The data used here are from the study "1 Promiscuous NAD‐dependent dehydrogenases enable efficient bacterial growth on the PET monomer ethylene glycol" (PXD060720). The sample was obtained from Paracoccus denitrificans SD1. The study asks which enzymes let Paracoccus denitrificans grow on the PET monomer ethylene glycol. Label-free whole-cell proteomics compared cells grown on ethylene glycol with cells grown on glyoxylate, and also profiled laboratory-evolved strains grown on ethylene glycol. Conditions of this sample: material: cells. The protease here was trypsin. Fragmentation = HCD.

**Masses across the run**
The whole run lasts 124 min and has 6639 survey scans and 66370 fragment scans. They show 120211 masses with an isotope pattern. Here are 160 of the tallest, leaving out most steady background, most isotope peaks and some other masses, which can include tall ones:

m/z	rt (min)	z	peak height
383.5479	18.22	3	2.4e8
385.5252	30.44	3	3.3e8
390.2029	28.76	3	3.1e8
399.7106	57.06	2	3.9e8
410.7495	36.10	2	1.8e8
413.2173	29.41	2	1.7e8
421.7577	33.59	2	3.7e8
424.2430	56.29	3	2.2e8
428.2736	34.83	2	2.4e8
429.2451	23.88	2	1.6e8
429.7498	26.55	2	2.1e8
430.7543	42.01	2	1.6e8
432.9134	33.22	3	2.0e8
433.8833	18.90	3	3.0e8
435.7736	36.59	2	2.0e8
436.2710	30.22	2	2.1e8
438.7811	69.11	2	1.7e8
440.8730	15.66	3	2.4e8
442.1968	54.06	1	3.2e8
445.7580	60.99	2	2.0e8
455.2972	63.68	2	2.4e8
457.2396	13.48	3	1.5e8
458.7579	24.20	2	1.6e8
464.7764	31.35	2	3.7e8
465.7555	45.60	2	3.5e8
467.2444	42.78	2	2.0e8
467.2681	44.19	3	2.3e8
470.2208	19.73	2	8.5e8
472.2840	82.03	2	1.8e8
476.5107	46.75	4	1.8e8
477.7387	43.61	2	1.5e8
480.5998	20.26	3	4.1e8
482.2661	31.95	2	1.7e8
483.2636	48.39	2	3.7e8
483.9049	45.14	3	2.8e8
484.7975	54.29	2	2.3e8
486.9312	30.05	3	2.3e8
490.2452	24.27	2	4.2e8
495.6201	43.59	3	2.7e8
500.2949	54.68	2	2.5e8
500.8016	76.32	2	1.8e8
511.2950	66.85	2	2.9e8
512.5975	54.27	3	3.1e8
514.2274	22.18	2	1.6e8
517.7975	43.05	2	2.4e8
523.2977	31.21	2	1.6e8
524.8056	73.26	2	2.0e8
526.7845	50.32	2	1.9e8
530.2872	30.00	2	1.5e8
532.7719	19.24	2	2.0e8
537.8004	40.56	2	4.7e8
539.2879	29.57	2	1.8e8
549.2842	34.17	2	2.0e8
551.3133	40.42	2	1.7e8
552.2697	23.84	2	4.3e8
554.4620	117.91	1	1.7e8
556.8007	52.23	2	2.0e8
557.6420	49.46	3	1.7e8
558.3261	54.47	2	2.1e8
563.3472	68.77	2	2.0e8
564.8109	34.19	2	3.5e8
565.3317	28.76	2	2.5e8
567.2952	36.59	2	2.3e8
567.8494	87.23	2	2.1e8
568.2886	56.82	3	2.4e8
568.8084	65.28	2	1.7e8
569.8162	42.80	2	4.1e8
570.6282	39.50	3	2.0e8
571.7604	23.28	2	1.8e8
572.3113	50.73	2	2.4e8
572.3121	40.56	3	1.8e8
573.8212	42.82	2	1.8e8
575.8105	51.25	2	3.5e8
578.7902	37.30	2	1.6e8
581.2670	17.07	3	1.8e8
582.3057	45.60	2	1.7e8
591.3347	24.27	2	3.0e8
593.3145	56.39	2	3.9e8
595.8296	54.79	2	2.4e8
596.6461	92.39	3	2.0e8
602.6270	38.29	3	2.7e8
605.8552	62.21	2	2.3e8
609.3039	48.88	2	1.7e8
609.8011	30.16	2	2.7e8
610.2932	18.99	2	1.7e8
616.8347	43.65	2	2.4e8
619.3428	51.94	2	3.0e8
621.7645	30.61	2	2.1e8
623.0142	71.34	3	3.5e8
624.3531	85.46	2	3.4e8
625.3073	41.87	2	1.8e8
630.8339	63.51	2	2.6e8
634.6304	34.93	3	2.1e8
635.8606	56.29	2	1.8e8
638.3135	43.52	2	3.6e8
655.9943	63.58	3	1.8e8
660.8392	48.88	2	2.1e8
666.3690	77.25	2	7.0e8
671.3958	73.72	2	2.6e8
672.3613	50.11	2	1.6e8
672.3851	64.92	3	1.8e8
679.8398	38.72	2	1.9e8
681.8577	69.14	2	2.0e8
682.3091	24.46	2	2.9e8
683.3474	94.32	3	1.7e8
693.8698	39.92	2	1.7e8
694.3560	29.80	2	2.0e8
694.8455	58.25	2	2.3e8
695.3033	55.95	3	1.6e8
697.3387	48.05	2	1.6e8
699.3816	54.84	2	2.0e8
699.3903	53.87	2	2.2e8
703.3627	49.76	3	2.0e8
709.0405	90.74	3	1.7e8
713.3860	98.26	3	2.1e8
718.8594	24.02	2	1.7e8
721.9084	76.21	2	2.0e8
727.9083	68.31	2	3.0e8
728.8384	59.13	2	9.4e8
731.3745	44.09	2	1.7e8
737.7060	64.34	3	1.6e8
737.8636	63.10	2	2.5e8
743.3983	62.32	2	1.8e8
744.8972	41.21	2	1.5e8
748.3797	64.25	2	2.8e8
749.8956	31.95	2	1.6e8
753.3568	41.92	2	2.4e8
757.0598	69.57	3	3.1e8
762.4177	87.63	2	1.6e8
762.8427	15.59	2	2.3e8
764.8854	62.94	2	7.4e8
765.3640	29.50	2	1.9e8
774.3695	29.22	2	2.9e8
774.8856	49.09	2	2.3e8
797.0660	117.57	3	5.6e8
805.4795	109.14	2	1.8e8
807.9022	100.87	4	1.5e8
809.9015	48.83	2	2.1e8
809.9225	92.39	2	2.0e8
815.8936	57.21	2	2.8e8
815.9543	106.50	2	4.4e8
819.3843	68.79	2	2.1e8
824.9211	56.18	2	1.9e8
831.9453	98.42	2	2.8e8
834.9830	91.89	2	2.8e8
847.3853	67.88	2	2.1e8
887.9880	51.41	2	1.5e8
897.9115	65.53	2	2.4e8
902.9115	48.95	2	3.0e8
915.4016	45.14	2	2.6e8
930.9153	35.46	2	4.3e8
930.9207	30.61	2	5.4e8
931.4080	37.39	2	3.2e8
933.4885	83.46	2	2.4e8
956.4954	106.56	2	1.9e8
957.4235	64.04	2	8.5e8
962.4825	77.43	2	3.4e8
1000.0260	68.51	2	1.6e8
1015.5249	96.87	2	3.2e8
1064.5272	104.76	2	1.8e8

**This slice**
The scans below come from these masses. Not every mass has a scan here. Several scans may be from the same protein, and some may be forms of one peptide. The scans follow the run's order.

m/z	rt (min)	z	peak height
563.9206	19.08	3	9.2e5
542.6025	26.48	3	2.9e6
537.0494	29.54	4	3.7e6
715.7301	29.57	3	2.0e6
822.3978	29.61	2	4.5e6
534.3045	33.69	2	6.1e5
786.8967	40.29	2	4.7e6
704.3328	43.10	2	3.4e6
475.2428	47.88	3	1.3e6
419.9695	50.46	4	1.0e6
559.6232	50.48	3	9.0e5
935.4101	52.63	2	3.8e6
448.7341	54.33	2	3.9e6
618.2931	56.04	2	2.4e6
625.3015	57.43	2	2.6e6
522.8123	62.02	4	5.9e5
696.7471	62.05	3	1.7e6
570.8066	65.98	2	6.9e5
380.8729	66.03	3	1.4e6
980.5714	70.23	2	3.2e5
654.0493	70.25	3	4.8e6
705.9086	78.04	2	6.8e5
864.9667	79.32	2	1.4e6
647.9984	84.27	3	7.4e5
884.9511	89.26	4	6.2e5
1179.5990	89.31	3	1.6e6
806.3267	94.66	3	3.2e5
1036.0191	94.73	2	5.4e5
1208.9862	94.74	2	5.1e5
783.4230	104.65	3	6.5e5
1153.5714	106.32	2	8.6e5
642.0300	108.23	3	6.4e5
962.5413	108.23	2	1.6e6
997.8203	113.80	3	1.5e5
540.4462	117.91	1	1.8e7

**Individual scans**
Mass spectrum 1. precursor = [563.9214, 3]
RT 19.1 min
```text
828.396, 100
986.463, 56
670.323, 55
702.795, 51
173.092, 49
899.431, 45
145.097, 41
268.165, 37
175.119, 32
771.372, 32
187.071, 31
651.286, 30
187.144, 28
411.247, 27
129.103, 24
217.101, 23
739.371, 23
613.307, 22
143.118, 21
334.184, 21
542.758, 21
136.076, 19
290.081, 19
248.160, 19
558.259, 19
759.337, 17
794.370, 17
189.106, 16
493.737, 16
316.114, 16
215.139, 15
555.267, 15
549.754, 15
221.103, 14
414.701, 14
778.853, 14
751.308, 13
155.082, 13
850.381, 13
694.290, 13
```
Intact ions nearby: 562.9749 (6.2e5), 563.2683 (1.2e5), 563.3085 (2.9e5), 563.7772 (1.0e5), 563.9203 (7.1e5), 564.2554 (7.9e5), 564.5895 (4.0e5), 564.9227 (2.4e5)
Fragment ions: 145.097: a2 | 155.082: b2-H2O | 173.092: b2 | 175.119: y1 | 187.071: GE internal | 187.144: TL-CO internal | 189.106: LC-CO internal | 215.139: TL internal | 217.101: LC internal | 268.165: b3-H2O | 290.081: CGE internal | 316.114: GEE internal | 411.247: y3 | 414.701: y8++ | 493.737: y10++ | 558.259: y11++ | 613.307: y5 | 651.286: y13++ | 670.323: y6 | 694.290: y14-NH3++ | 702.795: y14++ | 759.337: y15++ | 771.372: y7 | 828.396: y8 | 899.431: y9 | 986.463: y10
Peptide: ATLCGEESAGTGSDHVR (confidence 90%)

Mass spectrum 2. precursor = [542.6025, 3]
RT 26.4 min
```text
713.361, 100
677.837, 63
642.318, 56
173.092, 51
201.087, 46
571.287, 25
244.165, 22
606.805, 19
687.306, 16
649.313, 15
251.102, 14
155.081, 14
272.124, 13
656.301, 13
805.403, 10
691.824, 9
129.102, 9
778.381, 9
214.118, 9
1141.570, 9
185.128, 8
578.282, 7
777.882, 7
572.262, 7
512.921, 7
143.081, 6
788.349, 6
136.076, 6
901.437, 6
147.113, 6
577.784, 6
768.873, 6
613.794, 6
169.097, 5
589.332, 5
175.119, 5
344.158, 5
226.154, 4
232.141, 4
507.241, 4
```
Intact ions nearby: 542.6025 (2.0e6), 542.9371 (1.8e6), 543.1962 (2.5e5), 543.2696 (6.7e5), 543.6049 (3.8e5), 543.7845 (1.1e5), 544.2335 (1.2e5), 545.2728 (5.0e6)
Fragment ions: no assignments
Peptide: not identified

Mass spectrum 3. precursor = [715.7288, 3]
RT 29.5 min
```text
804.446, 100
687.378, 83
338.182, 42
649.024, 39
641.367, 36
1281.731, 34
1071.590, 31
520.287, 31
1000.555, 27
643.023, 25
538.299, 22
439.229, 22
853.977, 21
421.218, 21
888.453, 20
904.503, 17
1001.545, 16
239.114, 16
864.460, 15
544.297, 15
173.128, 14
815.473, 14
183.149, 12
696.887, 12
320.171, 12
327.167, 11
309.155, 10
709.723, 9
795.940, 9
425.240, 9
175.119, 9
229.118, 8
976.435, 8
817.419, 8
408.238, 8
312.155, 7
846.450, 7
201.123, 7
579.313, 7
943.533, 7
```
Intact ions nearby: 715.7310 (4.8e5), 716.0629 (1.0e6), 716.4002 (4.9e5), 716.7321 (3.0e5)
Fragment ions: 173.128: a2 | 175.119: y1 | 201.123: b2 | 239.114: HT internal | 309.155: PTQ-H2O internal | 320.171: b3-H2O | 327.167: PTQ internal | 338.182: b3 | 408.238: y8++ | 421.218: b4-H2O | 439.229: b4 | 520.287: b5-H2O | 538.299: b5 | 641.367: y13++ | 649.024: y19+++ | 687.378: y7 | 696.887: y14-NH3++ | 709.723: p-H2O+++ | 795.940: y16-NH3++ | 804.446: y16++ | 815.473: y8 | 846.450: b8-H2O | 853.977: y17++ | 864.460: b8 | 904.503: y18++ | 943.533: y9 | 1000.555: y10 | 1071.590: y11 | 1281.731: y13
Peptide: TVHTVPTQPIAGQKPGTSGLR (confidence 99%)

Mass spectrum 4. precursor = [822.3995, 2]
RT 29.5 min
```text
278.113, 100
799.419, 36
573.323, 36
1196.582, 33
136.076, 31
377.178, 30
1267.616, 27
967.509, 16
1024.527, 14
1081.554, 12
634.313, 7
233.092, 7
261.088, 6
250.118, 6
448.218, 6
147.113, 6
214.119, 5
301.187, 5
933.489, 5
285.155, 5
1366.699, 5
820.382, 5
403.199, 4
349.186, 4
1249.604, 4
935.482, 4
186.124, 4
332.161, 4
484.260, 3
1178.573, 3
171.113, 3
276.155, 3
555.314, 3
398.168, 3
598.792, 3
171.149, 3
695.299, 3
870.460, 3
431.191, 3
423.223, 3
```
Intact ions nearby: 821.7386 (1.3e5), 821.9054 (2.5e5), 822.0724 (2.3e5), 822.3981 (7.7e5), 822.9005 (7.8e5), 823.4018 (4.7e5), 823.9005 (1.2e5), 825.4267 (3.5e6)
Fragment ions: 136.076: immonium Y | 147.113: y1 | 171.113: VA internal | 186.124: NV-CO internal | 214.119: NV internal | 250.118: a2 | 261.088: b2-NH3 | 276.155: y2 | 278.113: b2 | 285.155: NVA internal | 349.186: a3 | 377.178: b3 | 423.223: PEPV internal | 431.191: b4-NH3 | 448.218: b4 | 484.260: y9++ | 555.314: y5-H2O | 573.323: y5 | 598.792: y12++ | 634.313: y13++ | 799.419: y7 | 870.460: y8 | 967.509: y9 | 1024.527: y10 | 1081.554: y11 | 1178.573: y12-H2O | 1196.582: y12 | 1366.699: y14
Peptide: YNVAN[+0.9840]GGPAPEPVTEK (confidence 99%)

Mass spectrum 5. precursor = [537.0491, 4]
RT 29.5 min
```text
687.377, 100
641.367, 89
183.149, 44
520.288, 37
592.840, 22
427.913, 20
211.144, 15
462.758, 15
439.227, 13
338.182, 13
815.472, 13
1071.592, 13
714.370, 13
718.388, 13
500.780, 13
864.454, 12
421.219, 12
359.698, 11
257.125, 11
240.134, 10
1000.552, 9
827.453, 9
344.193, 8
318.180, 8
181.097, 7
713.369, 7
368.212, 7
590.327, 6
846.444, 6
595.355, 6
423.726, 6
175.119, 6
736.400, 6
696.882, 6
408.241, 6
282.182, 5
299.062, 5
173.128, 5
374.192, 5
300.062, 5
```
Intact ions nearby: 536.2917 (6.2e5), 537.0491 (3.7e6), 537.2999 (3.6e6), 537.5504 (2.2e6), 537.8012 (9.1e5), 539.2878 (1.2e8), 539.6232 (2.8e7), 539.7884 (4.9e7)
The same neutral mass as scan 3, in a different charge state and at about the same time. Shared peaks include scan 3's b8, y1, y7, y8, y8++, y10, y11 and y13++.
Fragment ions: 173.128: a2 | 175.119: y1 | 183.149: PI-CO internal | 211.144: PI internal | 257.125: AGQ internal | 282.182: PIA internal | 318.180: b6++ | 338.182: b3 | 344.193: y7++ | 359.698: b7-H2O++ | 408.241: y8++ | 421.219: b4-H2O | 423.726: b8-H2O++ | 427.913: y13+++ | 439.227: b4 | 500.780: y10++ | 520.288: b5-H2O | 590.327: y6 | 592.840: y12++ | 595.355: PIAGQK internal | 641.367: y13++ | 687.377: y7 | 696.882: y14-NH3++ | 718.388: b7-H2O | 736.400: b7 | 815.472: y8 | 846.444: b8-H2O | 864.454: b8 | 1000.552: y10 | 1071.592: y11
Peptide: TVHTVPTQPIAGQKPGTSGLR (confidence 99%)

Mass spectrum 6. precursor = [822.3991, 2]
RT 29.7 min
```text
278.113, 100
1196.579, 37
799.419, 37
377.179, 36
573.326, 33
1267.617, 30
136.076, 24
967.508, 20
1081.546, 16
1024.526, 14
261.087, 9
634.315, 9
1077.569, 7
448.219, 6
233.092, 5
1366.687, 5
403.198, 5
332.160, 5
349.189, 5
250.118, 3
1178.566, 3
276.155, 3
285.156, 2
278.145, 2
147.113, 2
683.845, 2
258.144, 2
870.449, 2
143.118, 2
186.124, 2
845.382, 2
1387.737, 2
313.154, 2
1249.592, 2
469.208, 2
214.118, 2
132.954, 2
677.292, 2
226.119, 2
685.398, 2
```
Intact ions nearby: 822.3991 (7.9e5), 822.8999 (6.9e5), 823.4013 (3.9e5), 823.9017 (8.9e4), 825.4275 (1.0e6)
The same precursor as scan 4 and at about the same time. Recurring here: scan 4's y7, y8, y9, y10, y11, y12, y13++ and y14.
Fragment ions: 136.076: immonium Y | 147.113: y1 | 186.124: NV-CO internal | 214.118: NV internal | 226.119: GPA internal | 250.118: a2 | 258.144: y2-H2O | 261.087: b2-NH3 | 276.155: y2 | 278.113: b2 | 285.156: NVA internal | 349.189: a3 | 377.179: b3 | 448.219: b4 | 573.326: y5 | 634.315: y13++ | 677.292: b7 | 683.845: y14++ | 799.419: y7 | 845.382: b9 | 870.449: y8 | 967.508: y9 | 1024.526: y10 | 1081.546: y11 | 1178.566: y12-H2O | 1196.579: y12 | 1249.592: b13-H2O | 1366.687: y14
Peptide: YNVAN[+0.9840]GGPAPEPVTEK (confidence 99%)

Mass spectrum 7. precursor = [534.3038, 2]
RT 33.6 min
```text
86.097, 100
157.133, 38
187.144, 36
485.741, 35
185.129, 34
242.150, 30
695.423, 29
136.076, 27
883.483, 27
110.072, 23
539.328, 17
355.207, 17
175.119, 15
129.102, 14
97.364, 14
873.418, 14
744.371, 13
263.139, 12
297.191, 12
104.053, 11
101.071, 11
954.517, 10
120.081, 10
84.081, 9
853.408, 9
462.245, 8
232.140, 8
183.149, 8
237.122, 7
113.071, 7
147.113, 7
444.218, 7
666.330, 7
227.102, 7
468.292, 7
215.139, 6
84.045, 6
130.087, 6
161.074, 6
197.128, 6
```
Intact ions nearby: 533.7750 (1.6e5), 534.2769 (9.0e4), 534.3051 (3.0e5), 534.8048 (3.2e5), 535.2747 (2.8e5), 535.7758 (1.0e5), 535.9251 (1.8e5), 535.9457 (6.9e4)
Fragment ions: 84.081: immonium K-NH3 | 86.097: immonium L/I | 104.053: immonium M | 110.072: immonium H | 129.102: y1-H2O | 130.087: y1-NH3 | 147.113: y1 | 157.133: a2 | 185.129: b2 | 242.150: b3 | 355.207: y3 | 468.292: y4 | 539.328: y5 | 695.423: y7 | 883.483: y9 | 954.517: y10
Peptide: LAGMGVALHAK (confidence 99%)

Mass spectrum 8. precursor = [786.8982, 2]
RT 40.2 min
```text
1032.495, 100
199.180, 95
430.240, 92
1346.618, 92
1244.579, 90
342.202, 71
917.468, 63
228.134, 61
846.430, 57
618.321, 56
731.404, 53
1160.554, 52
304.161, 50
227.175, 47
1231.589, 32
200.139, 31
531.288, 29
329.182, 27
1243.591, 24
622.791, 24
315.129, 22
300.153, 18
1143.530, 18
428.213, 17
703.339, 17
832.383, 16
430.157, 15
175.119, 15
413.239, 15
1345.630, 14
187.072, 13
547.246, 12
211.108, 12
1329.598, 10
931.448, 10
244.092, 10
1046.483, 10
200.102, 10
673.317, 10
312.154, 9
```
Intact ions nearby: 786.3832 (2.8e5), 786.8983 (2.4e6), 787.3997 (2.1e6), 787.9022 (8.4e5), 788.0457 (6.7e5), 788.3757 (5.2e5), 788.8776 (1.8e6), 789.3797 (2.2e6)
Fragment ions: 175.119: y1 | 187.072: DA internal | 199.180: a2 | 200.102: AQ internal | 227.175: b2 | 244.092: QD internal | 300.153: LDA internal | 315.129: DAQ internal | 342.202: b3 | 413.239: b4 | 428.213: LDAQ internal | 430.157: DAQD internal | 430.240: y4 | 531.288: y5 | 618.321: y6 | 731.404: y7 | 846.430: y8 | 917.468: y9 | 1032.495: y10 | 1160.554: y11 | 1231.589: y12 | 1329.598: y13-NH3 | 1346.618: y13
Peptide: ILDAQDADLSTPGTR (confidence 99%)

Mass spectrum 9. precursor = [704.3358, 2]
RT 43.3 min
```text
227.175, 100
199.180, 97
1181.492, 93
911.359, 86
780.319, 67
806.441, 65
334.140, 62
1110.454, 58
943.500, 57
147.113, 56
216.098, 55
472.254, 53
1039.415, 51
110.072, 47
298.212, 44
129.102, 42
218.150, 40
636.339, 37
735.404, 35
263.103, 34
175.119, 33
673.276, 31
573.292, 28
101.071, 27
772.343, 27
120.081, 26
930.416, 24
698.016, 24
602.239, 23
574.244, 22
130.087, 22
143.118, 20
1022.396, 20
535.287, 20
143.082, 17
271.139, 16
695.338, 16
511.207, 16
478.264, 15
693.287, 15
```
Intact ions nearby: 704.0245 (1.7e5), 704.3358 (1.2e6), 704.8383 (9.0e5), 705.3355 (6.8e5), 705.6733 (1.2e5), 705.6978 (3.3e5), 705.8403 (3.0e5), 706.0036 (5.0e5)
Fragment ions: 110.072: immonium H | 120.081: immonium F | 129.102: y1-H2O | 130.087: y1-NH3 | 147.113: y1 | 218.150: y2 | 263.103: b2 | 334.140: b3 | 472.254: y9++ | 478.264: y4 | 535.287: y5 | 573.292: y11++ | 574.244: a5 | 602.239: b5 | 636.339: y6 | 673.276: b6 | 695.338: p-H2O++ | 735.404: y7 | 772.343: b7 | 806.441: y8 | 930.416: b9 | 943.500: y9
Peptide: FDAMHAVTGPYAK (confidence 90%)

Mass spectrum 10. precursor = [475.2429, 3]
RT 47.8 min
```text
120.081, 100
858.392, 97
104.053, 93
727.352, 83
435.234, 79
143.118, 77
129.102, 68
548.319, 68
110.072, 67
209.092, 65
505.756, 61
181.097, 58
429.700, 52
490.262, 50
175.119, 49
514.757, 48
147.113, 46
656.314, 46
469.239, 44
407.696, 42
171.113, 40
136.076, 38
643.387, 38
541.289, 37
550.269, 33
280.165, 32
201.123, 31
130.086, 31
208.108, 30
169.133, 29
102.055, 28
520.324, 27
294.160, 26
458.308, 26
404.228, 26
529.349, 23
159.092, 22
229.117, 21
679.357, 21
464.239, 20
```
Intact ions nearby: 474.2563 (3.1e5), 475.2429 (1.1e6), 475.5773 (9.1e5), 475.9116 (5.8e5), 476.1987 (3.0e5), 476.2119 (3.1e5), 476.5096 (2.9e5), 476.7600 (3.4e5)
Fragment ions: 104.053: immonium M | 110.072: immonium H | 129.102: y1-H2O | 130.086: y1-NH3 | 143.118: VA-CO internal | 147.113: y1 | 159.092: immonium W | 171.113: VA internal | 201.123: y2-NH3 | 208.108: b2-H2O | 209.092: b2-NH3 | 404.228: y3 | 429.700: y7++ | 435.234: b5-H2O | 469.239: p-H2O+++ | 514.757: y9++ | 541.289: y4 | 548.319: b6-H2O | 550.269: y10++ | 656.314: y5 | 679.357: b7-H2O | 727.352: y6 | 858.392: y7
Peptide: QPVAGIMADHWAK (confidence 99%)

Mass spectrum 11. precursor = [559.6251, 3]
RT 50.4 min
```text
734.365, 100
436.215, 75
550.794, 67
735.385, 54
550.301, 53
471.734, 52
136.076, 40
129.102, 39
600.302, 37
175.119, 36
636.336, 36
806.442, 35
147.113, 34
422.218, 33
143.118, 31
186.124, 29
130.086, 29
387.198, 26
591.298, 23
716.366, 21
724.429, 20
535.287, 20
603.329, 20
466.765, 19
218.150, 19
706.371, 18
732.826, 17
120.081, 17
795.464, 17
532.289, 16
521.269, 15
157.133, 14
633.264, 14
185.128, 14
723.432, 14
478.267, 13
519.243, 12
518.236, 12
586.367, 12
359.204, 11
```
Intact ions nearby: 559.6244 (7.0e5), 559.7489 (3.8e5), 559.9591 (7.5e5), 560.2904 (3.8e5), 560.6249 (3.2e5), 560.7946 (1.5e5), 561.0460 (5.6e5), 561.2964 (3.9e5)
Relative to scan 9, the neutral mass is about 269.20 Da heavier. The peaks in common include scan 9's y1, y2, y4, y5, y6 and y8. Shifted by that mass: scan 9's b2 to 532.289 (b4 here), b3 to 603.329 (b5 here).
Fragment ions: 120.081: immonium F | 129.102: y1-H2O | 130.086: y1-NH3 | 136.076: immonium Y | 147.113: y1 | 218.150: y2 | 359.204: y7-H2O++ | 436.215: b7++ | 471.734: b8++ | 478.267: y4 | 521.269: b9++ | 532.289: b4 | 535.287: y5 | 591.298: b11-H2O++ | 600.302: b11++ | 603.329: b5 | 636.336: y6 | 706.371: a6 | 734.365: b6 | 806.442: y8
Peptide: IRFDAMHAVTGPYAK (confidence 99%)

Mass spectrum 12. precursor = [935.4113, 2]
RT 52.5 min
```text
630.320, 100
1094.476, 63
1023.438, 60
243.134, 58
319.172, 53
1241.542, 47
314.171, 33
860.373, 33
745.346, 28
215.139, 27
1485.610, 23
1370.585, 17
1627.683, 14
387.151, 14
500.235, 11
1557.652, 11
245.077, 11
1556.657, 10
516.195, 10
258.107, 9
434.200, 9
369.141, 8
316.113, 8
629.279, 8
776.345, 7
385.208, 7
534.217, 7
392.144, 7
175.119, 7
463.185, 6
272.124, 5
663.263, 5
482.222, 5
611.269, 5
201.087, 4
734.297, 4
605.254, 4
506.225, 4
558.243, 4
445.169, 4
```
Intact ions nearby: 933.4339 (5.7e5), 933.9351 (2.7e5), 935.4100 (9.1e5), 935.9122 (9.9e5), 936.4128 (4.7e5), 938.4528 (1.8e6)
Fragment ions: 175.119: y1 | 201.087: EA internal | 215.139: a2 | 243.134: b2 | 245.077: DE internal | 258.107: AAD internal | 272.124: EAA internal | 314.171: b3 | 316.113: ADE internal | 319.172: y3 | 385.208: b4 | 387.151: EAAD internal | 392.144: DEF internal | 434.200: y4 | 463.185: ADEF internal | 482.222: b5-H2O | 500.235: b5 | 611.269: b6-H2O | 629.279: b6 | 630.320: y6 | 734.297: y13-H2O++ | 745.346: y7 | 776.345: b7 | 860.373: y8 | 1023.438: y9 | 1094.476: y10 | 1241.542: y11 | 1370.585: y12 | 1485.610: y13 | 1556.657: y14 | 1557.652: y14 isotope | 1627.683: y15
Peptide: IEAADEFAYDDPVDGSR (confidence 99%)

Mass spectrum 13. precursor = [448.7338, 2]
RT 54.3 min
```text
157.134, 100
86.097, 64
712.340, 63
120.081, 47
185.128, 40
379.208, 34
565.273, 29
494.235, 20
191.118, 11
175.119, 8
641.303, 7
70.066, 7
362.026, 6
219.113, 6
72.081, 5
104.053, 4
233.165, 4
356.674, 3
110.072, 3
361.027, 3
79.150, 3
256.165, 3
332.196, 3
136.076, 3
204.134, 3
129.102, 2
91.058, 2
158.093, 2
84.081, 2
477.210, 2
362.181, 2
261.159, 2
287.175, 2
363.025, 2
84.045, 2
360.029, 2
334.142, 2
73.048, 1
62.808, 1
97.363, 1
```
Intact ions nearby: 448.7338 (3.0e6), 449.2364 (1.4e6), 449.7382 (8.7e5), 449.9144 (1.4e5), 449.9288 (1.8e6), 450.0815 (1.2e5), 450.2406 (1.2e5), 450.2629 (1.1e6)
Fragment ions: 86.097: immonium L/I | 120.081: immonium F | 157.134: a2 | 158.093: y1-NH3 | 175.119: y1 | 185.128: b2 | 191.118: FA-CO internal | 219.113: FA internal | 233.165: LF-CO internal | 261.159: LF internal | 332.196: b3 | 334.142: FAD internal | 356.674: y6++ | 362.181: y3-NH3 | 379.208: y3 | 477.210: y4-NH3 | 494.235: y4 | 565.273: y5 | 712.340: y6
Peptide: ALFADGFR (confidence 99%)

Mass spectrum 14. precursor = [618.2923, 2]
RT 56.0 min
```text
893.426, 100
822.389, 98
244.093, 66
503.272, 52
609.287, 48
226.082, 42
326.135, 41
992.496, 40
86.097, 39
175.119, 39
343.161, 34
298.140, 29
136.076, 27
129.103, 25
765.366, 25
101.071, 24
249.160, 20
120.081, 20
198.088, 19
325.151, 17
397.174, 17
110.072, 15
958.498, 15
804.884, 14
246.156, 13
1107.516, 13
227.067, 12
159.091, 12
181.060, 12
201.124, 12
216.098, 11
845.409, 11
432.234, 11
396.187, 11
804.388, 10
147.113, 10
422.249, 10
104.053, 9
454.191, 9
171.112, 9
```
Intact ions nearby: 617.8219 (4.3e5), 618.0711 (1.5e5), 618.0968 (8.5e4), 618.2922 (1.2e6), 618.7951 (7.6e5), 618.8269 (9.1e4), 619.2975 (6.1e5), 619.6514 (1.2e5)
Fragment ions: 101.071: a1 | 120.081: immonium F | 159.091: immonium W | 171.112: VA internal | 175.119: y1 | 216.098: a2 | 226.082: b2-H2O | 227.067: b2-NH3 | 244.093: b2 | 246.156: y2 | 325.151: b3-H2O | 326.135: b3-NH3 | 343.161: b3 | 396.187: b4-H2O | 397.174: b4-NH3 | 432.234: y3 | 454.191: b5-NH3 | 503.272: y4 | 609.287: p-H2O++ | 765.366: y6 | 822.389: y7 | 893.426: y8 | 992.496: y9 | 1107.516: y10
Peptide: QDVAGFDAWAR (confidence 99%)

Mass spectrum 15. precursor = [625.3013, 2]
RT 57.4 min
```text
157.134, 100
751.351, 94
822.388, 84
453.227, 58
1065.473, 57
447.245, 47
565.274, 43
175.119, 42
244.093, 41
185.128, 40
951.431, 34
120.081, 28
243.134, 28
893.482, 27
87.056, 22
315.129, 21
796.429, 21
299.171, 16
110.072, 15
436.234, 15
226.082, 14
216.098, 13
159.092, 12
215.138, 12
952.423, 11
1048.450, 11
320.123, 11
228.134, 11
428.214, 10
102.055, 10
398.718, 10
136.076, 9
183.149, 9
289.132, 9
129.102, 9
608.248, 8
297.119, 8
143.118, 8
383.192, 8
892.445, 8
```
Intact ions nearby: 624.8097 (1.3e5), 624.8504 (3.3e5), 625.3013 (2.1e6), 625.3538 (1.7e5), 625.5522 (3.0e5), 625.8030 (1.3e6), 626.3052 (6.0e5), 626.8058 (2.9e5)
Fragment ions: 87.056: immonium N | 102.055: immonium E | 120.081: immonium F | 157.134: a2 | 159.092: immonium W | 175.119: y1 | 185.128: b2 | 216.098: NE-CO internal | 226.082: NE-H2O internal | 228.134: LN internal | 244.093: NE internal | 297.119: NEA-H2O internal | 299.171: b3 | 315.129: NEA internal | 428.214: b4 | 436.234: y3 | 565.274: y4 | 751.351: y5 | 822.388: y6 | 951.431: y7 | 1048.450: y8-NH3 | 1065.473: y8
Peptide: ALNEAWENFR (confidence 99%)

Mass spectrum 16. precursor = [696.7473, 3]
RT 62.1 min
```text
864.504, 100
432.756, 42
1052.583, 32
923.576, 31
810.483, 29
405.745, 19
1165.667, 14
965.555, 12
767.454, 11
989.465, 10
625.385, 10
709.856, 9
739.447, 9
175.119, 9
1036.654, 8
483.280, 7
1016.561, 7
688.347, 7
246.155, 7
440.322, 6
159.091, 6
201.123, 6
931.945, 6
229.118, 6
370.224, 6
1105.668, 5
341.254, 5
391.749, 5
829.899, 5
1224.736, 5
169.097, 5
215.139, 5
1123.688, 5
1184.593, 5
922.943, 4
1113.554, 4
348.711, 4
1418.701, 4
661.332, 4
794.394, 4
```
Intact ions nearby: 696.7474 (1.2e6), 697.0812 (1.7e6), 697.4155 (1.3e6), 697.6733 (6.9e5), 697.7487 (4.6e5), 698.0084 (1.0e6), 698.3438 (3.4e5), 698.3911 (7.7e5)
Fragment ions: 169.097: PA internal | 175.119: y1 | 201.123: LS internal | 341.254: b3 | 348.711: y6++ | 370.224: b7++ | 405.745: b8++ | 432.756: y8++ | 440.322: b4 | 483.280: y9++ | 625.385: y5 | 739.447: b7 | 767.454: y7 | 810.483: b8 | 864.504: y8 | 923.576: b9 | 965.555: y9 | 1036.654: b10 | 1052.583: y10 | 1105.668: b11-H2O | 1123.688: b11 | 1165.667: y11 | 1224.736: b12
Peptide: KVIVGQNALLSTPAASHLIR (confidence 99%)

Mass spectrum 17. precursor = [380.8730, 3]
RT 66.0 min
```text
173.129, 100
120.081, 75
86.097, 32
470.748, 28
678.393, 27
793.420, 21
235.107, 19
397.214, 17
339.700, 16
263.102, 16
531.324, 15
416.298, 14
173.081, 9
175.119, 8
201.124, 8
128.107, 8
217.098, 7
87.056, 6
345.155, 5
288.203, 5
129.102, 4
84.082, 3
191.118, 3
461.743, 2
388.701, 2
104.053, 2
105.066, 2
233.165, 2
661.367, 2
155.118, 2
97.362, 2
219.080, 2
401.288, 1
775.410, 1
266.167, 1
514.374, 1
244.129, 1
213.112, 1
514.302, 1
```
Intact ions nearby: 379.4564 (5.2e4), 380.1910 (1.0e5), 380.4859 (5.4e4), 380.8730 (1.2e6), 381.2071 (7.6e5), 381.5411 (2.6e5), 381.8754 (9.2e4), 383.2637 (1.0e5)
Fragment ions: 84.082: immonium K-NH3 | 86.097: immonium L/I | 120.081: immonium F | 173.129: a2 | 175.119: y1 | 201.124: b2 | 235.107: FD-CO internal | 244.129: DK internal | 263.102: FD internal | 266.167: y4++ | 288.203: y2 | 339.700: y5++ | 388.701: y6-NH3++ | 397.214: y6++ | 416.298: y3 | 461.743: y7-H2O++ | 470.748: y7++ | 514.302: y4-NH3 | 531.324: y4 | 661.367: y5-NH3 | 678.393: y5 | 775.410: y6-H2O | 793.420: y6
Peptide: SIFDFDKIR (confidence 99%)

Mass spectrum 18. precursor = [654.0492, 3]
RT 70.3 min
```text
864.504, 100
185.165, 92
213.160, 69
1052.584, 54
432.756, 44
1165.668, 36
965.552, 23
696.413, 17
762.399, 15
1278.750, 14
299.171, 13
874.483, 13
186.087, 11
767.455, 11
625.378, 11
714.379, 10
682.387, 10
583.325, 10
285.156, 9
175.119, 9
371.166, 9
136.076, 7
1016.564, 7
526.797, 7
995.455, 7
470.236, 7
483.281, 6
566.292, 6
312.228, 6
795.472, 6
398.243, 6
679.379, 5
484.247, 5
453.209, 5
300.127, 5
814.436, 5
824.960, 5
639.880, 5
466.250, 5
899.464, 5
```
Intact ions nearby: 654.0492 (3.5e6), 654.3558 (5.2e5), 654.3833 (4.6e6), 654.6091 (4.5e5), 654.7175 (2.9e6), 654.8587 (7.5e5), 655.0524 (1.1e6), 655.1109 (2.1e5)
Compared with scan 16, this peptide measures about 128.09 Da lighter. The peaks in common include that scan's y5, y7, y8, y8++, y9, y9++, y10 and y11. Moved by the same mass: scan 16's b3 to 213.160 (b2 here), b4 to 312.228 (b3 here), b8 to 682.387 (b7 here), b9 to 795.472 (b8 here).
Fragment ions: 175.119: y1 | 185.165: a2 | 186.087: GQ internal | 213.160: b2 | 285.156: VGQ internal | 299.171: NAL internal | 300.127: GQN internal | 312.228: b3 | 371.166: GQNA internal | 398.243: IVGQ internal | 432.756: y8++ | 483.281: y9++ | 526.797: y10++ | 625.378: y5 | 639.880: y12++ | 682.387: b7 | 696.413: y6 | 767.455: y7 | 795.472: b8 | 824.960: y16++ | 864.504: y8 | 965.552: y9 | 1052.584: y10 | 1165.668: y11 | 1278.750: y12
Peptide: VIVGQNALLSTPAASHLIR (confidence 99%)

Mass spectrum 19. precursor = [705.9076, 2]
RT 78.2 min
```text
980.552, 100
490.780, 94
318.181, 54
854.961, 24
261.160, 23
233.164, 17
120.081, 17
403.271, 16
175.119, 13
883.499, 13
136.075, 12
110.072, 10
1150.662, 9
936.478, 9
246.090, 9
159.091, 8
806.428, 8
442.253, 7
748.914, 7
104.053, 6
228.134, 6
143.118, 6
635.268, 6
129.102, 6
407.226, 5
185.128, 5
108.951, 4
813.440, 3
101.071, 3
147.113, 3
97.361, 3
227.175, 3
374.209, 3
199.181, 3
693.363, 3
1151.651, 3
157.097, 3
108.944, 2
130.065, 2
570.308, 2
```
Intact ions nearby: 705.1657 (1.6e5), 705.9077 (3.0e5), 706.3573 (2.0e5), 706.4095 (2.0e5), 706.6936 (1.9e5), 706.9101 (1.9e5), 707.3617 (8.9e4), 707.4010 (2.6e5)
Fragment ions: 101.071: immonium Q | 120.081: immonium F | 175.119: y1 | 185.128: AI internal | 228.134: QV internal | 233.164: a2 | 261.160: b2 | 318.181: b3 | 442.253: y8++ | 490.780: y9++ | 883.499: y8 | 980.552: y9 | 1150.662: y11
Peptide: IFGLPPEQVAAIR (confidence 90%)

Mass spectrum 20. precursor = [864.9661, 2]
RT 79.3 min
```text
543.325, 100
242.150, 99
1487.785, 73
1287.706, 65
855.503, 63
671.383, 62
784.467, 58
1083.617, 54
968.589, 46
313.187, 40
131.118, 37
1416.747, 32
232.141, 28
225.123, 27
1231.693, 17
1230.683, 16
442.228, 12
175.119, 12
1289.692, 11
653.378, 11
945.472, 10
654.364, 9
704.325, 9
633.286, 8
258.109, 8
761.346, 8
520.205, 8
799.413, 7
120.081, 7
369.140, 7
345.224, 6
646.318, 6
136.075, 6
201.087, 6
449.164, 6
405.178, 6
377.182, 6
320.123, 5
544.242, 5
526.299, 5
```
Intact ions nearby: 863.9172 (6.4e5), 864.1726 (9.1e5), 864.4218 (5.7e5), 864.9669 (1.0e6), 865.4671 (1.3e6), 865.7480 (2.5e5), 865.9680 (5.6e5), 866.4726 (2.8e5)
Fragment ions: 120.081: immonium F | 175.119: y1 | 201.087: AE internal | 225.123: b2-NH3 | 232.141: y2 | 242.150: b2 | 258.109: AEG internal | 313.187: b3 | 320.123: GFD internal | 345.224: y3 | 405.178: AEGF internal | 442.228: b4 | 449.164: EGFD internal | 526.299: y5-NH3 | 543.325: y5 | 646.318: b6 | 653.378: y6-H2O | 671.383: y6 | 761.346: b7 | 784.467: y7 | 799.413: y15-H2O++ | 855.503: y8 | 945.472: b9 | 968.589: y9 | 1083.617: y10 | 1230.683: y11 | 1231.693: y11 isotope | 1287.706: y12 | 1416.747: y13 | 1487.785: y14
Peptide: LQAEGFDLAIQPTLGR (confidence 99%)

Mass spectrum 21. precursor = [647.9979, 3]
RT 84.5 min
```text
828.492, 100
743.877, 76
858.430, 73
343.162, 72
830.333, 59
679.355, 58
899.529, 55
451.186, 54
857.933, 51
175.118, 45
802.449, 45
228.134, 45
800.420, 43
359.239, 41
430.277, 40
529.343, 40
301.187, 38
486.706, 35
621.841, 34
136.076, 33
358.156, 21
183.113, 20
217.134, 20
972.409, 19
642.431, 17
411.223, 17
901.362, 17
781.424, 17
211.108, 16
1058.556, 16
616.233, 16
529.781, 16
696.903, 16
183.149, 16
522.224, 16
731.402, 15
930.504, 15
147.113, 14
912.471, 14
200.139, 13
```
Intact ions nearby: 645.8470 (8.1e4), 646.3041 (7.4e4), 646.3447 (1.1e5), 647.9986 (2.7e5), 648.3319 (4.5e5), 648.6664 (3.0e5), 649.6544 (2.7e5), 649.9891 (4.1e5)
Fragment ions: 136.076: immonium Y | 175.118: y1 | 358.156: b6++ | 359.239: y3 | 430.277: y4 | 451.186: b8++ | 486.706: b9++ | 522.224: b10++ | 529.343: y5 | 616.233: b5 | 642.431: y6 | 828.492: y8 | 830.333: b7 | 899.529: y9 | 901.362: b8 | 972.409: b9
Peptide: HDYEAVDAAAAGELVAALR (confidence 90%)
Probable co-eluting peptide: LNDLEDALQQAKEDLAR, charge 3, m/z 648.00; its peaks: 228.134: b2 | 343.162: b3 | 731.402: y6 | 930.504: y8 | 1058.556: y9

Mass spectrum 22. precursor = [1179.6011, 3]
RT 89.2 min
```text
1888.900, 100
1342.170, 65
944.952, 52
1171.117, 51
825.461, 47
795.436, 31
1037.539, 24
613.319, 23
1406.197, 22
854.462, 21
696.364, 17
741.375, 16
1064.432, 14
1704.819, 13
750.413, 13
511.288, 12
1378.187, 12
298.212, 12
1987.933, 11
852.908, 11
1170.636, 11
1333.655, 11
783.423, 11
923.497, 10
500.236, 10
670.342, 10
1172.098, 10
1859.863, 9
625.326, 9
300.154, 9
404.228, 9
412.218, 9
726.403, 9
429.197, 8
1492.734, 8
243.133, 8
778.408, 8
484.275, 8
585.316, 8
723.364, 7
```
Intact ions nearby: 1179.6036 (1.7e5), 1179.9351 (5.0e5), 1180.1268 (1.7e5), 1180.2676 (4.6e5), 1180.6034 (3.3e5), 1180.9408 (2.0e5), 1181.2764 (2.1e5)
Fragment ions: 243.133: LE internal | 298.212: b3 | 300.154: LEG internal | 404.228: y3 | 412.218: PAGSV internal | 429.197: LEGE internal | 484.275: b5 | 511.288: PAGSVV internal | 613.319: b6 | 726.403: b7 | 783.423: b8 | 825.461: y7 | 852.908: y16++ | 854.462: b9 | 944.952: y18++ | 1037.539: y9 | 1333.655: y27-NH3++ | 1342.170: y27++ | 1406.197: y29++ | 1492.734: y14 | 1704.819: y16 | 1888.900: y18
Peptide: AILEGELGAPAGSVVNAVPSPDFGGGHPDPNPIWAK (confidence 90%)

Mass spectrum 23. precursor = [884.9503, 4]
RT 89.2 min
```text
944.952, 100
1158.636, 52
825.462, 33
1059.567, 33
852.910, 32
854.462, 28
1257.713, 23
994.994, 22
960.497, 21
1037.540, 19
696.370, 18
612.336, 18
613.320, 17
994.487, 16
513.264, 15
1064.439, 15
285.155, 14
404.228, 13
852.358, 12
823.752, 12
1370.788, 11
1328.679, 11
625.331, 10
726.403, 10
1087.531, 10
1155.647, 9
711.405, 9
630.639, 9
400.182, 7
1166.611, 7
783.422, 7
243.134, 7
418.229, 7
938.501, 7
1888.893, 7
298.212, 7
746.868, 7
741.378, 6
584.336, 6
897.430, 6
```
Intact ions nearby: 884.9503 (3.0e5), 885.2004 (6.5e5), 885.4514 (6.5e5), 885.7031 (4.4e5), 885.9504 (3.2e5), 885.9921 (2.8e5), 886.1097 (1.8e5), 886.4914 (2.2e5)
The same neutral mass as scan 22, at another charge and at about the same time. Recurring here: scan 22's b8, b9, y3, y7, y9, y16++, y18 and y18++.
Fragment ions: 243.134: LE internal | 285.155: VNA internal | 298.212: b3 | 404.228: y3 | 613.320: b6 | 726.403: b7 | 746.868: y14++ | 783.422: b8 | 825.462: y7 | 852.910: y16++ | 854.462: b9 | 944.952: y18++ | 994.487: y19++ | 994.994: y19++ isotope | 1037.540: y9 | 1166.611: b13 | 1888.893: y18
Peptide: AILEGELGAPAGSVVNAVPSPDFGGGHPDPNPIWAK (confidence 90%)
Probable co-eluting peptide: AAAGELVVVDSLNIAEAK, charge 2, m/z 885.48; its peaks: 400.182: b5 | 418.229: y4 | 513.264: b6 | 612.336: b7 | 711.405: b8 | 960.497: y9 | 1059.567: y10 | 1158.636: y11 | 1257.713: y12 | 1370.788: y13

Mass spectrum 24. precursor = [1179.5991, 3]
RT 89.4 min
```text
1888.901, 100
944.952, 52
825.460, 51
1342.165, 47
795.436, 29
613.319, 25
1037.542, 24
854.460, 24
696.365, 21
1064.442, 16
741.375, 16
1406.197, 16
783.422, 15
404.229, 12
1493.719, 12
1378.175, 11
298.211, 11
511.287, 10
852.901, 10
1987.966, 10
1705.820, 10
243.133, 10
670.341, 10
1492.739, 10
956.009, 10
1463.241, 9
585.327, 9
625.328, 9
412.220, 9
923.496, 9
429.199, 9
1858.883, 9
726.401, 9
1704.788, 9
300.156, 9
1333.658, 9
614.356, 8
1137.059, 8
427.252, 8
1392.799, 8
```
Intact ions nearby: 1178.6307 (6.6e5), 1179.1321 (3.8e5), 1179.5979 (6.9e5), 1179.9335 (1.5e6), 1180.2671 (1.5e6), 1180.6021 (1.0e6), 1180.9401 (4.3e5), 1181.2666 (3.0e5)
The same neutral mass as scan 23, at another charge and at about the same time. Recurring here: that scan's b8, b9, y3, y7, y9, y16++, y18 and y18++.
Fragment ions: 243.133: LE internal | 298.211: b3 | 300.156: LEG internal | 404.229: y3 | 412.220: PAGSV internal | 427.252: b4 | 429.199: LEGE internal | 511.287: PAGSVV internal | 585.327: a6 | 613.319: b6 | 726.401: b7 | 783.422: b8 | 825.460: y7 | 852.901: y16++ | 854.460: b9 | 944.952: y18++ | 1037.542: y9 | 1333.658: y27-NH3++ | 1342.165: y27++ | 1406.197: y29++ | 1492.739: y14 | 1888.901: y18 | 1987.966: y19
Peptide: AILEGELGAPAGSVVNAVPSPDFGGGHPDPNPIWAK (confidence 90%)

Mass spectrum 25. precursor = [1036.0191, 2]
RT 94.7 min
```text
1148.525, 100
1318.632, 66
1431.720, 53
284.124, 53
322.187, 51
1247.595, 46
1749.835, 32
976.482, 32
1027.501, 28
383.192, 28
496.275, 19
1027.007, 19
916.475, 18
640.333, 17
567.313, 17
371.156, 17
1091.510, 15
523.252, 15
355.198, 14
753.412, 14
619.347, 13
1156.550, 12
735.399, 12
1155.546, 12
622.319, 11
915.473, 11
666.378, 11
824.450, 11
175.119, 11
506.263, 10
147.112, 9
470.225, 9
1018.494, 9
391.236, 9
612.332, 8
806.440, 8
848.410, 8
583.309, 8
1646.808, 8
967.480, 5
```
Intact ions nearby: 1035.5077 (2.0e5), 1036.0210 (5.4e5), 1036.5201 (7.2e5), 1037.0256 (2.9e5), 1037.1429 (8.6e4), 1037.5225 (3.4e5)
Fragment ions: 147.112: y1 | 284.124: PAD internal | 355.198: b4 | 371.156: SPAD internal | 383.192: PADV internal | 391.236: y3 | 496.275: PADVL internal | 506.263: y4 | 523.252: b6-H2O | 567.313: PADVLA internal | 612.332: a7 | 619.347: y5 | 622.319: b7-H2O | 640.333: b7 | 735.399: b8-H2O | 753.412: b8 | 806.440: b9-H2O | 824.450: b9 | 848.410: y7 | 976.482: y9 | 1027.007: p-H2O++ | 1027.501: p-NH3++ | 1091.510: y10 | 1148.525: y11 | 1247.595: y12 | 1318.632: y13 | 1431.720: y14
Peptide: GLSPADVLAVGDGANDLDMLK (confidence 99%)

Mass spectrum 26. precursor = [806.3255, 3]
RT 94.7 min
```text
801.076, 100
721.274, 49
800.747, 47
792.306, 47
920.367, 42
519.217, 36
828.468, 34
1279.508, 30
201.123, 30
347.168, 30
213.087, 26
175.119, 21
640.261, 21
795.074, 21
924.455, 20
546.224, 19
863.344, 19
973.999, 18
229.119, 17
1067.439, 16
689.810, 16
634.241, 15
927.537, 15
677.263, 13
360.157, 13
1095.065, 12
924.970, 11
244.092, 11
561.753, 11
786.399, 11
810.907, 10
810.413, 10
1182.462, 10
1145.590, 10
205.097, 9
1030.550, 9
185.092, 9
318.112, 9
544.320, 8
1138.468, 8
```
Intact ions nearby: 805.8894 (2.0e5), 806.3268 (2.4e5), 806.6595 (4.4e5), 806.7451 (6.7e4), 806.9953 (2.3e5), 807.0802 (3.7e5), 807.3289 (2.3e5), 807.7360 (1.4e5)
Fragment ions: 175.119: y1 | 185.092: PD-CO internal | 201.123: a2 | 205.097: FG internal | 213.087: PD internal | 229.119: b2 | 244.092: GAD internal | 318.112: MDA internal | 347.168: y3 | 360.157: b3 | 519.217: y5 | 546.224: b5 | 634.241: y6 | 640.261: y13++ | 677.263: b6 | 721.274: y7 | 792.306: y8 | 863.344: y9 | 920.367: y10 | 1067.439: y11 | 1138.468: b11 | 1182.462: y12 | 1279.508: y13
Peptide: DLMDAMFGADAPDFGAASDGDGDR (confidence 99%)

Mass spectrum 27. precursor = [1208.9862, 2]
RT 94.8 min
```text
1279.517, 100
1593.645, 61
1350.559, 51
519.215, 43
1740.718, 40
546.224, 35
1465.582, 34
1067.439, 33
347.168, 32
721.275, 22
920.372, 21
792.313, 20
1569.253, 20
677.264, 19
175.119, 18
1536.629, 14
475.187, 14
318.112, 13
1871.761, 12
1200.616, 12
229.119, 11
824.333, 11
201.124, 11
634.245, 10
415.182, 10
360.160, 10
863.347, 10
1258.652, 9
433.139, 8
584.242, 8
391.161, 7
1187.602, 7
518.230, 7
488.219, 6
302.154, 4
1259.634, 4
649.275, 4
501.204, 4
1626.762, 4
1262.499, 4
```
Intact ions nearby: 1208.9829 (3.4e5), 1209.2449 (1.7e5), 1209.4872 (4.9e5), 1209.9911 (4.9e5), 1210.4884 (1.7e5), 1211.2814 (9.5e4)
Same neutral mass as scan 26, in a different charge state and at about the same time. Shared peaks include scan 26's y5, y6, y7, y8, y9, y10, y11 and y13.
Fragment ions: 175.119: y1 | 201.124: a2 | 229.119: b2 | 318.112: MDA internal | 347.168: y3 | 360.160: b3 | 391.161: FGAD internal | 475.187: b4 | 501.204: y5-H2O | 518.230: a5 | 519.215: y5 | 546.224: b5 | 634.245: y6 | 677.264: b6 | 721.275: y7 | 792.313: y8 | 824.333: b7 | 863.347: y9 | 920.372: y10 | 1067.439: y11 | 1262.499: y13-NH3 | 1279.517: y13 | 1465.582: y15 | 1536.629: y16 | 1593.645: y17 | 1740.718: y18 | 1871.761: y19
Peptide: DLMDAMFGADAPDFGAASDGDGDR (confidence 99%)

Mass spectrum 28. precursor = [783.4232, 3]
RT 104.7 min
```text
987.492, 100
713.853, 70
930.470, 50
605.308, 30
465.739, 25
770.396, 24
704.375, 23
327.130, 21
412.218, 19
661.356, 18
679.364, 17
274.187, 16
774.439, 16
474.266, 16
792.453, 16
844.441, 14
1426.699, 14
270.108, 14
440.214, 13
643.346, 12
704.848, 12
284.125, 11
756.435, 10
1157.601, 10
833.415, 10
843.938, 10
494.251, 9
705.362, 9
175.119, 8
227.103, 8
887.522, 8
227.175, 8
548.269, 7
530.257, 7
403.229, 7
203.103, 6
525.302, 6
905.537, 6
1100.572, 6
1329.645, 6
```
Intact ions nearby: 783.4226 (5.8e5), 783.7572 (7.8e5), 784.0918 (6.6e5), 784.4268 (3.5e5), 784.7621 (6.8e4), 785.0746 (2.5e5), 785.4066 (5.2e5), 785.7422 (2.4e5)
Fragment ions: no assignments
Peptide: none found

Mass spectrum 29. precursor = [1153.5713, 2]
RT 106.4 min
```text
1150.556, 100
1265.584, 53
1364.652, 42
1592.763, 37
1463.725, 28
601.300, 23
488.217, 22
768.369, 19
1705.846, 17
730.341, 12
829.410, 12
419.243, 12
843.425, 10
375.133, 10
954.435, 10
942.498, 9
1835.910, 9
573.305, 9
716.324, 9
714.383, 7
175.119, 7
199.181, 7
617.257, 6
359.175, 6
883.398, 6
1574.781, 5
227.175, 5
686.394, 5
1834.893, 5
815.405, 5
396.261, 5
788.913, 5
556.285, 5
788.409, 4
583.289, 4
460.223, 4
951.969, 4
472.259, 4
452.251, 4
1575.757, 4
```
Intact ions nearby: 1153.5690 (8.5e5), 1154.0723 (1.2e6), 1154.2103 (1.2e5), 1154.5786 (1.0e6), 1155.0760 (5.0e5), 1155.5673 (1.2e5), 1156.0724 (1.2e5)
Fragment ions: 175.119: y1 | 199.181: a2 | 227.175: b2 | 359.175: LGGM internal | 375.133: GGME internal | 419.243: y3 | 472.259: b5 | 573.305: a6 | 583.289: b6-H2O | 601.300: b6 | 686.394: a7 | 714.383: b7 | 768.369: y6 | 843.425: b8 | 883.398: y7 | 942.498: b9 | 954.435: y8 | 1150.556: y10 | 1265.584: y11 | 1364.652: y12 | 1463.725: y13 | 1592.763: y14 | 1705.846: y15 | 1834.893: y16 | 1835.910: y16 isotope
Peptide: ILGGMEIEVVDPVADYADLMR (confidence 99%)

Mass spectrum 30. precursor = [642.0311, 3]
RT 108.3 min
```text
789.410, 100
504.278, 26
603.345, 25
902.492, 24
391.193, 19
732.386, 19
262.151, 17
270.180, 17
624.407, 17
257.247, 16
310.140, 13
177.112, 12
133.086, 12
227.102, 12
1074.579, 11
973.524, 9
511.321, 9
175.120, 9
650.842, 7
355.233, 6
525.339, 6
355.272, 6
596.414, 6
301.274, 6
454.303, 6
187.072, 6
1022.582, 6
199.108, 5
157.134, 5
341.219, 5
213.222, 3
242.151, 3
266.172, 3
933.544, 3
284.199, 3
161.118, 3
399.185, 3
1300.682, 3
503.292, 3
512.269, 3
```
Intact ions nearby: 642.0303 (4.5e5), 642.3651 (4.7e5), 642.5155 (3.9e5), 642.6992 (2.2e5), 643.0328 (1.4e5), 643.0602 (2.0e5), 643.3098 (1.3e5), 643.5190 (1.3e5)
Fragment ions: 175.120: y1 | 187.072: GE internal | 199.108: PE-CO internal | 227.102: PE internal | 242.151: LAG internal | 262.151: y2 | 270.180: b3 | 284.199: GLL internal | 355.233: GLLA internal | 391.193: y3 | 399.185: PETA internal | 454.303: b5 | 504.278: y4 | 511.321: b6 | 512.269: PETAI internal | 596.414: a7 | 603.345: y5 | 624.407: b7 | 650.842: y12++ | 732.386: y6 | 789.410: y7 | 902.492: y8 | 933.544: b10-H2O | 973.524: y9 | 1022.582: b11 | 1074.579: y10 | 1300.682: y12
Peptide: VGLLAGLPETAIGEVLESR (confidence 99%)

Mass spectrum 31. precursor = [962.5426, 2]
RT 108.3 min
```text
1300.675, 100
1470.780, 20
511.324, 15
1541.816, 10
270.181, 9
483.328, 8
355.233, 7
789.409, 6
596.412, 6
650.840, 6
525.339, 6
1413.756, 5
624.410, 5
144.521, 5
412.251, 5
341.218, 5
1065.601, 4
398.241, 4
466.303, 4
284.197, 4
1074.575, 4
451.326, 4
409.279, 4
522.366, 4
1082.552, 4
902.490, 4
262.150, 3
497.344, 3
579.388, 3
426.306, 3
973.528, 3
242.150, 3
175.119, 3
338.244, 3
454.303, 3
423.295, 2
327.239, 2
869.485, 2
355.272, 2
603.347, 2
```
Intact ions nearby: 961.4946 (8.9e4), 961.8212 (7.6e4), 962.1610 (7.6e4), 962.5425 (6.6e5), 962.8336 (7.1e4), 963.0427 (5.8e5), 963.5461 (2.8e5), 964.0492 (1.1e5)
Same neutral mass as scan 30, in a different charge state and at about the same time. Shared peaks include scan 30's y2, y5, y7, y8, y9, y10, y12 and y12++.
Fragment ions: 175.119: y1 | 242.150: LAG internal | 262.150: y2 | 270.181: b3 | 284.197: GLL internal | 355.233: GLLA internal | 426.306: a5 | 454.303: b5 | 483.328: a6 | 511.324: b6 | 596.412: a7 | 603.347: y5 | 624.410: b7 | 650.840: y12++ | 789.409: y7 | 902.490: y8 | 973.528: y9 | 1074.575: y10 | 1300.675: y12 | 1413.756: y13 | 1470.780: y14 | 1541.816: y15
Peptide: VGLLAGLPETAIGEVLESR (confidence 99%)

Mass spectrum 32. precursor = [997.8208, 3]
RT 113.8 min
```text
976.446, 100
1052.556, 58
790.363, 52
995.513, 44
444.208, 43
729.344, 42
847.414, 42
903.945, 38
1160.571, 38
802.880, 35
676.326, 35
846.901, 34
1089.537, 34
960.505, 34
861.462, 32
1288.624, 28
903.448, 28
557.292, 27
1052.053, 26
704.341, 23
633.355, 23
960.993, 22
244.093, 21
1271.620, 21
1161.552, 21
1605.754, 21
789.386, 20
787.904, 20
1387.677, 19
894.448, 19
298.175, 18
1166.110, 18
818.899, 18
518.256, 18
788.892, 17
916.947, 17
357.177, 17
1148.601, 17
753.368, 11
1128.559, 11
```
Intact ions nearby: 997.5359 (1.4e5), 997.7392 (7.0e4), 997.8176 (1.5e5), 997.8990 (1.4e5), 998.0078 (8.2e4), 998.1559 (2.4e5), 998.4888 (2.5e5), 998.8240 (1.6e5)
Fragment ions: 244.093: EN internal | 298.175: b3 | 357.177: LEN internal | 444.208: y5-NH3 | 518.256: y6 | 676.326: y8 | 704.341: b6 | 729.344: b12++ | 790.363: y9 | 802.880: b13++ | 976.446: y10 | 1089.537: y11 | 1160.571: y12 | 1288.624: y13 | 1387.677: y14
Peptide: TPVFMQPHYLENFVQAIWNGTGGAEGK (confidence 90%)

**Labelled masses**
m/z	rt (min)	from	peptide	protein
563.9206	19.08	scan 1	ATLCGEESAGTGSDHVR	phosphoglucomutase (alpha-D-glucose-1,6-bisphosphate-dependent) (A1BAE3)
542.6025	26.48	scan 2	unknown	-
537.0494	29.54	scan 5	TVHTVPTQPIAGQKPGTSGLR	phosphoglucomutase (alpha-D-glucose-1,6-bisphosphate-dependent) (A1BAE3)
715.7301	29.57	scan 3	TVHTVPTQPIAGQKPGTSGLR	phosphoglucomutase (alpha-D-glucose-1,6-bisphosphate-dependent) (A1BAE3)
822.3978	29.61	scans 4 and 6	YNVAN[+0.9840]GGPAPEPVTEK	phosphoglucomutase (alpha-D-glucose-1,6-bisphosphate-dependent) (A1BAE3)
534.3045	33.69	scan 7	LAGMGVALHAK	Phosphoserine phosphatase (A1B080)
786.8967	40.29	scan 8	ILDAQDADLSTPGTR	phosphoglucomutase (alpha-D-glucose-1,6-bisphosphate-dependent) (A1BAE3)
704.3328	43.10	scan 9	FDAMHAVTGPYAK	phosphoglucomutase (alpha-D-glucose-1,6-bisphosphate-dependent) (A1BAE3)
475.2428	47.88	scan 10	QPVAGIMADHWAK	phosphoglucomutase (alpha-D-glucose-1,6-bisphosphate-dependent) (A1BAE3)
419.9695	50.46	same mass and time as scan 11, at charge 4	IRFDAMHAVTGPYAK	phosphoglucomutase (alpha-D-glucose-1,6-bisphosphate-dependent) (A1BAE3)
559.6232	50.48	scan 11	IRFDAMHAVTGPYAK	phosphoglucomutase (alpha-D-glucose-1,6-bisphosphate-dependent) (A1BAE3)
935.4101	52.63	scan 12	IEAADEFAYDDPVDGSR	phosphoglucomutase (alpha-D-glucose-1,6-bisphosphate-dependent) (A1BAE3)
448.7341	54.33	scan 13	ALFADGFR	phosphoglucomutase (alpha-D-glucose-1,6-bisphosphate-dependent) (A1BAE3)
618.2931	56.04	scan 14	QDVAGFDAWAR	Heat shock protein DnaJ domain protein (A1B304)
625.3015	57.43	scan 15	ALNEAWENFR	Heat shock protein DnaJ domain protein (A1B304)
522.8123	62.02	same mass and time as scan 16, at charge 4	KVIVGQNALLSTPAASHLIR	phosphoglucomutase (alpha-D-glucose-1,6-bisphosphate-dependent) (A1BAE3)
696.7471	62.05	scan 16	KVIVGQNALLSTPAASHLIR	phosphoglucomutase (alpha-D-glucose-1,6-bisphosphate-dependent) (A1BAE3)
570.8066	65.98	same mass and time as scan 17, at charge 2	SIFDFDKIR	phosphoglucomutase (alpha-D-glucose-1,6-bisphosphate-dependent) (A1BAE3)
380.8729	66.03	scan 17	SIFDFDKIR	phosphoglucomutase (alpha-D-glucose-1,6-bisphosphate-dependent) (A1BAE3)
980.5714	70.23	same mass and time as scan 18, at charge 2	VIVGQNALLSTPAASHLIR	phosphoglucomutase (alpha-D-glucose-1,6-bisphosphate-dependent) (A1BAE3)
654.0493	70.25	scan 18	VIVGQNALLSTPAASHLIR	phosphoglucomutase (alpha-D-glucose-1,6-bisphosphate-dependent) (A1BAE3)
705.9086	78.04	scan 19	IFGLPPEQVAAIR	Heat shock protein DnaJ domain protein (A1B304)
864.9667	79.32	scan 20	LQAEGFDLAIQPTLGR	Phosphoserine phosphatase (A1B080)
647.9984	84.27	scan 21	HDYEAVDAAAAGELVAALR	phosphoglucomutase (alpha-D-glucose-1,6-bisphosphate-dependent) (A1BAE3)
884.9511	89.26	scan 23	AILEGELGAPAGSVVNAVPSPDFGGGHPDPNPIWAK	phosphoglucomutase (alpha-D-glucose-1,6-bisphosphate-dependent) (A1BAE3)
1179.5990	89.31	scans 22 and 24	AILEGELGAPAGSVVNAVPSPDFGGGHPDPNPIWAK	phosphoglucomutase (alpha-D-glucose-1,6-bisphosphate-dependent) (A1BAE3)
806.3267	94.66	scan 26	DLMDAMFGADAPDFGAASDGDGDR	phosphoglucomutase (alpha-D-glucose-1,6-bisphosphate-dependent) (A1BAE3)
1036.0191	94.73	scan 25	GLSPADVLAVGDGANDLDMLK	Phosphoserine phosphatase (A1B080)
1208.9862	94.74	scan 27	DLMDAMFGADAPDFGAASDGDGDR	phosphoglucomutase (alpha-D-glucose-1,6-bisphosphate-dependent) (A1BAE3)
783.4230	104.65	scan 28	unknown	-
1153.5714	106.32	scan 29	ILGGMEIEVVDPVADYADLMR	phosphoglucomutase (alpha-D-glucose-1,6-bisphosphate-dependent) (A1BAE3)
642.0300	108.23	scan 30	VGLLAGLPETAIGEVLESR	Phosphoserine phosphatase (A1B080)
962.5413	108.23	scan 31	VGLLAGLPETAIGEVLESR	Phosphoserine phosphatase (A1B080)
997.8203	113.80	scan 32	TPVFMQPHYLENFVQAIWNGTGGAEGK	phosphoglucomutase (alpha-D-glucose-1,6-bisphosphate-dependent) (A1BAE3)
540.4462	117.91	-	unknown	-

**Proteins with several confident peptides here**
- Scans 1, 3, 4, 5, 6, 8, 9, 10, 11, 12, 13, 16, 17, 18, 21, 22, 23, 24, 26, 27, 29 and 32: 17 peptides of phosphoglucomutase (alpha-D-glucose-1,6-bisphosphate-dependent) (Pden_4423, A1BAE3). These scans cover residues 2-22, 25-51, 81-100, 127-142, 155-282, 358-374, 394-406, 415-433 and 449-465 of its 543 residues.
- Scans 7, 20, 25, 30 and 31: 4 peptides of Phosphoserine phosphatase (Pden_0812, A1B080). These scans cover residues 59-74, 128-146 and 228-259 of its 291 residues.
- Scans 14, 15 and 19: 3 peptides of Heat shock protein DnaJ domain protein (Pden_1801, A1B304). These scans cover residues 97-107, 151-163 and 224-233 of its 241 residues.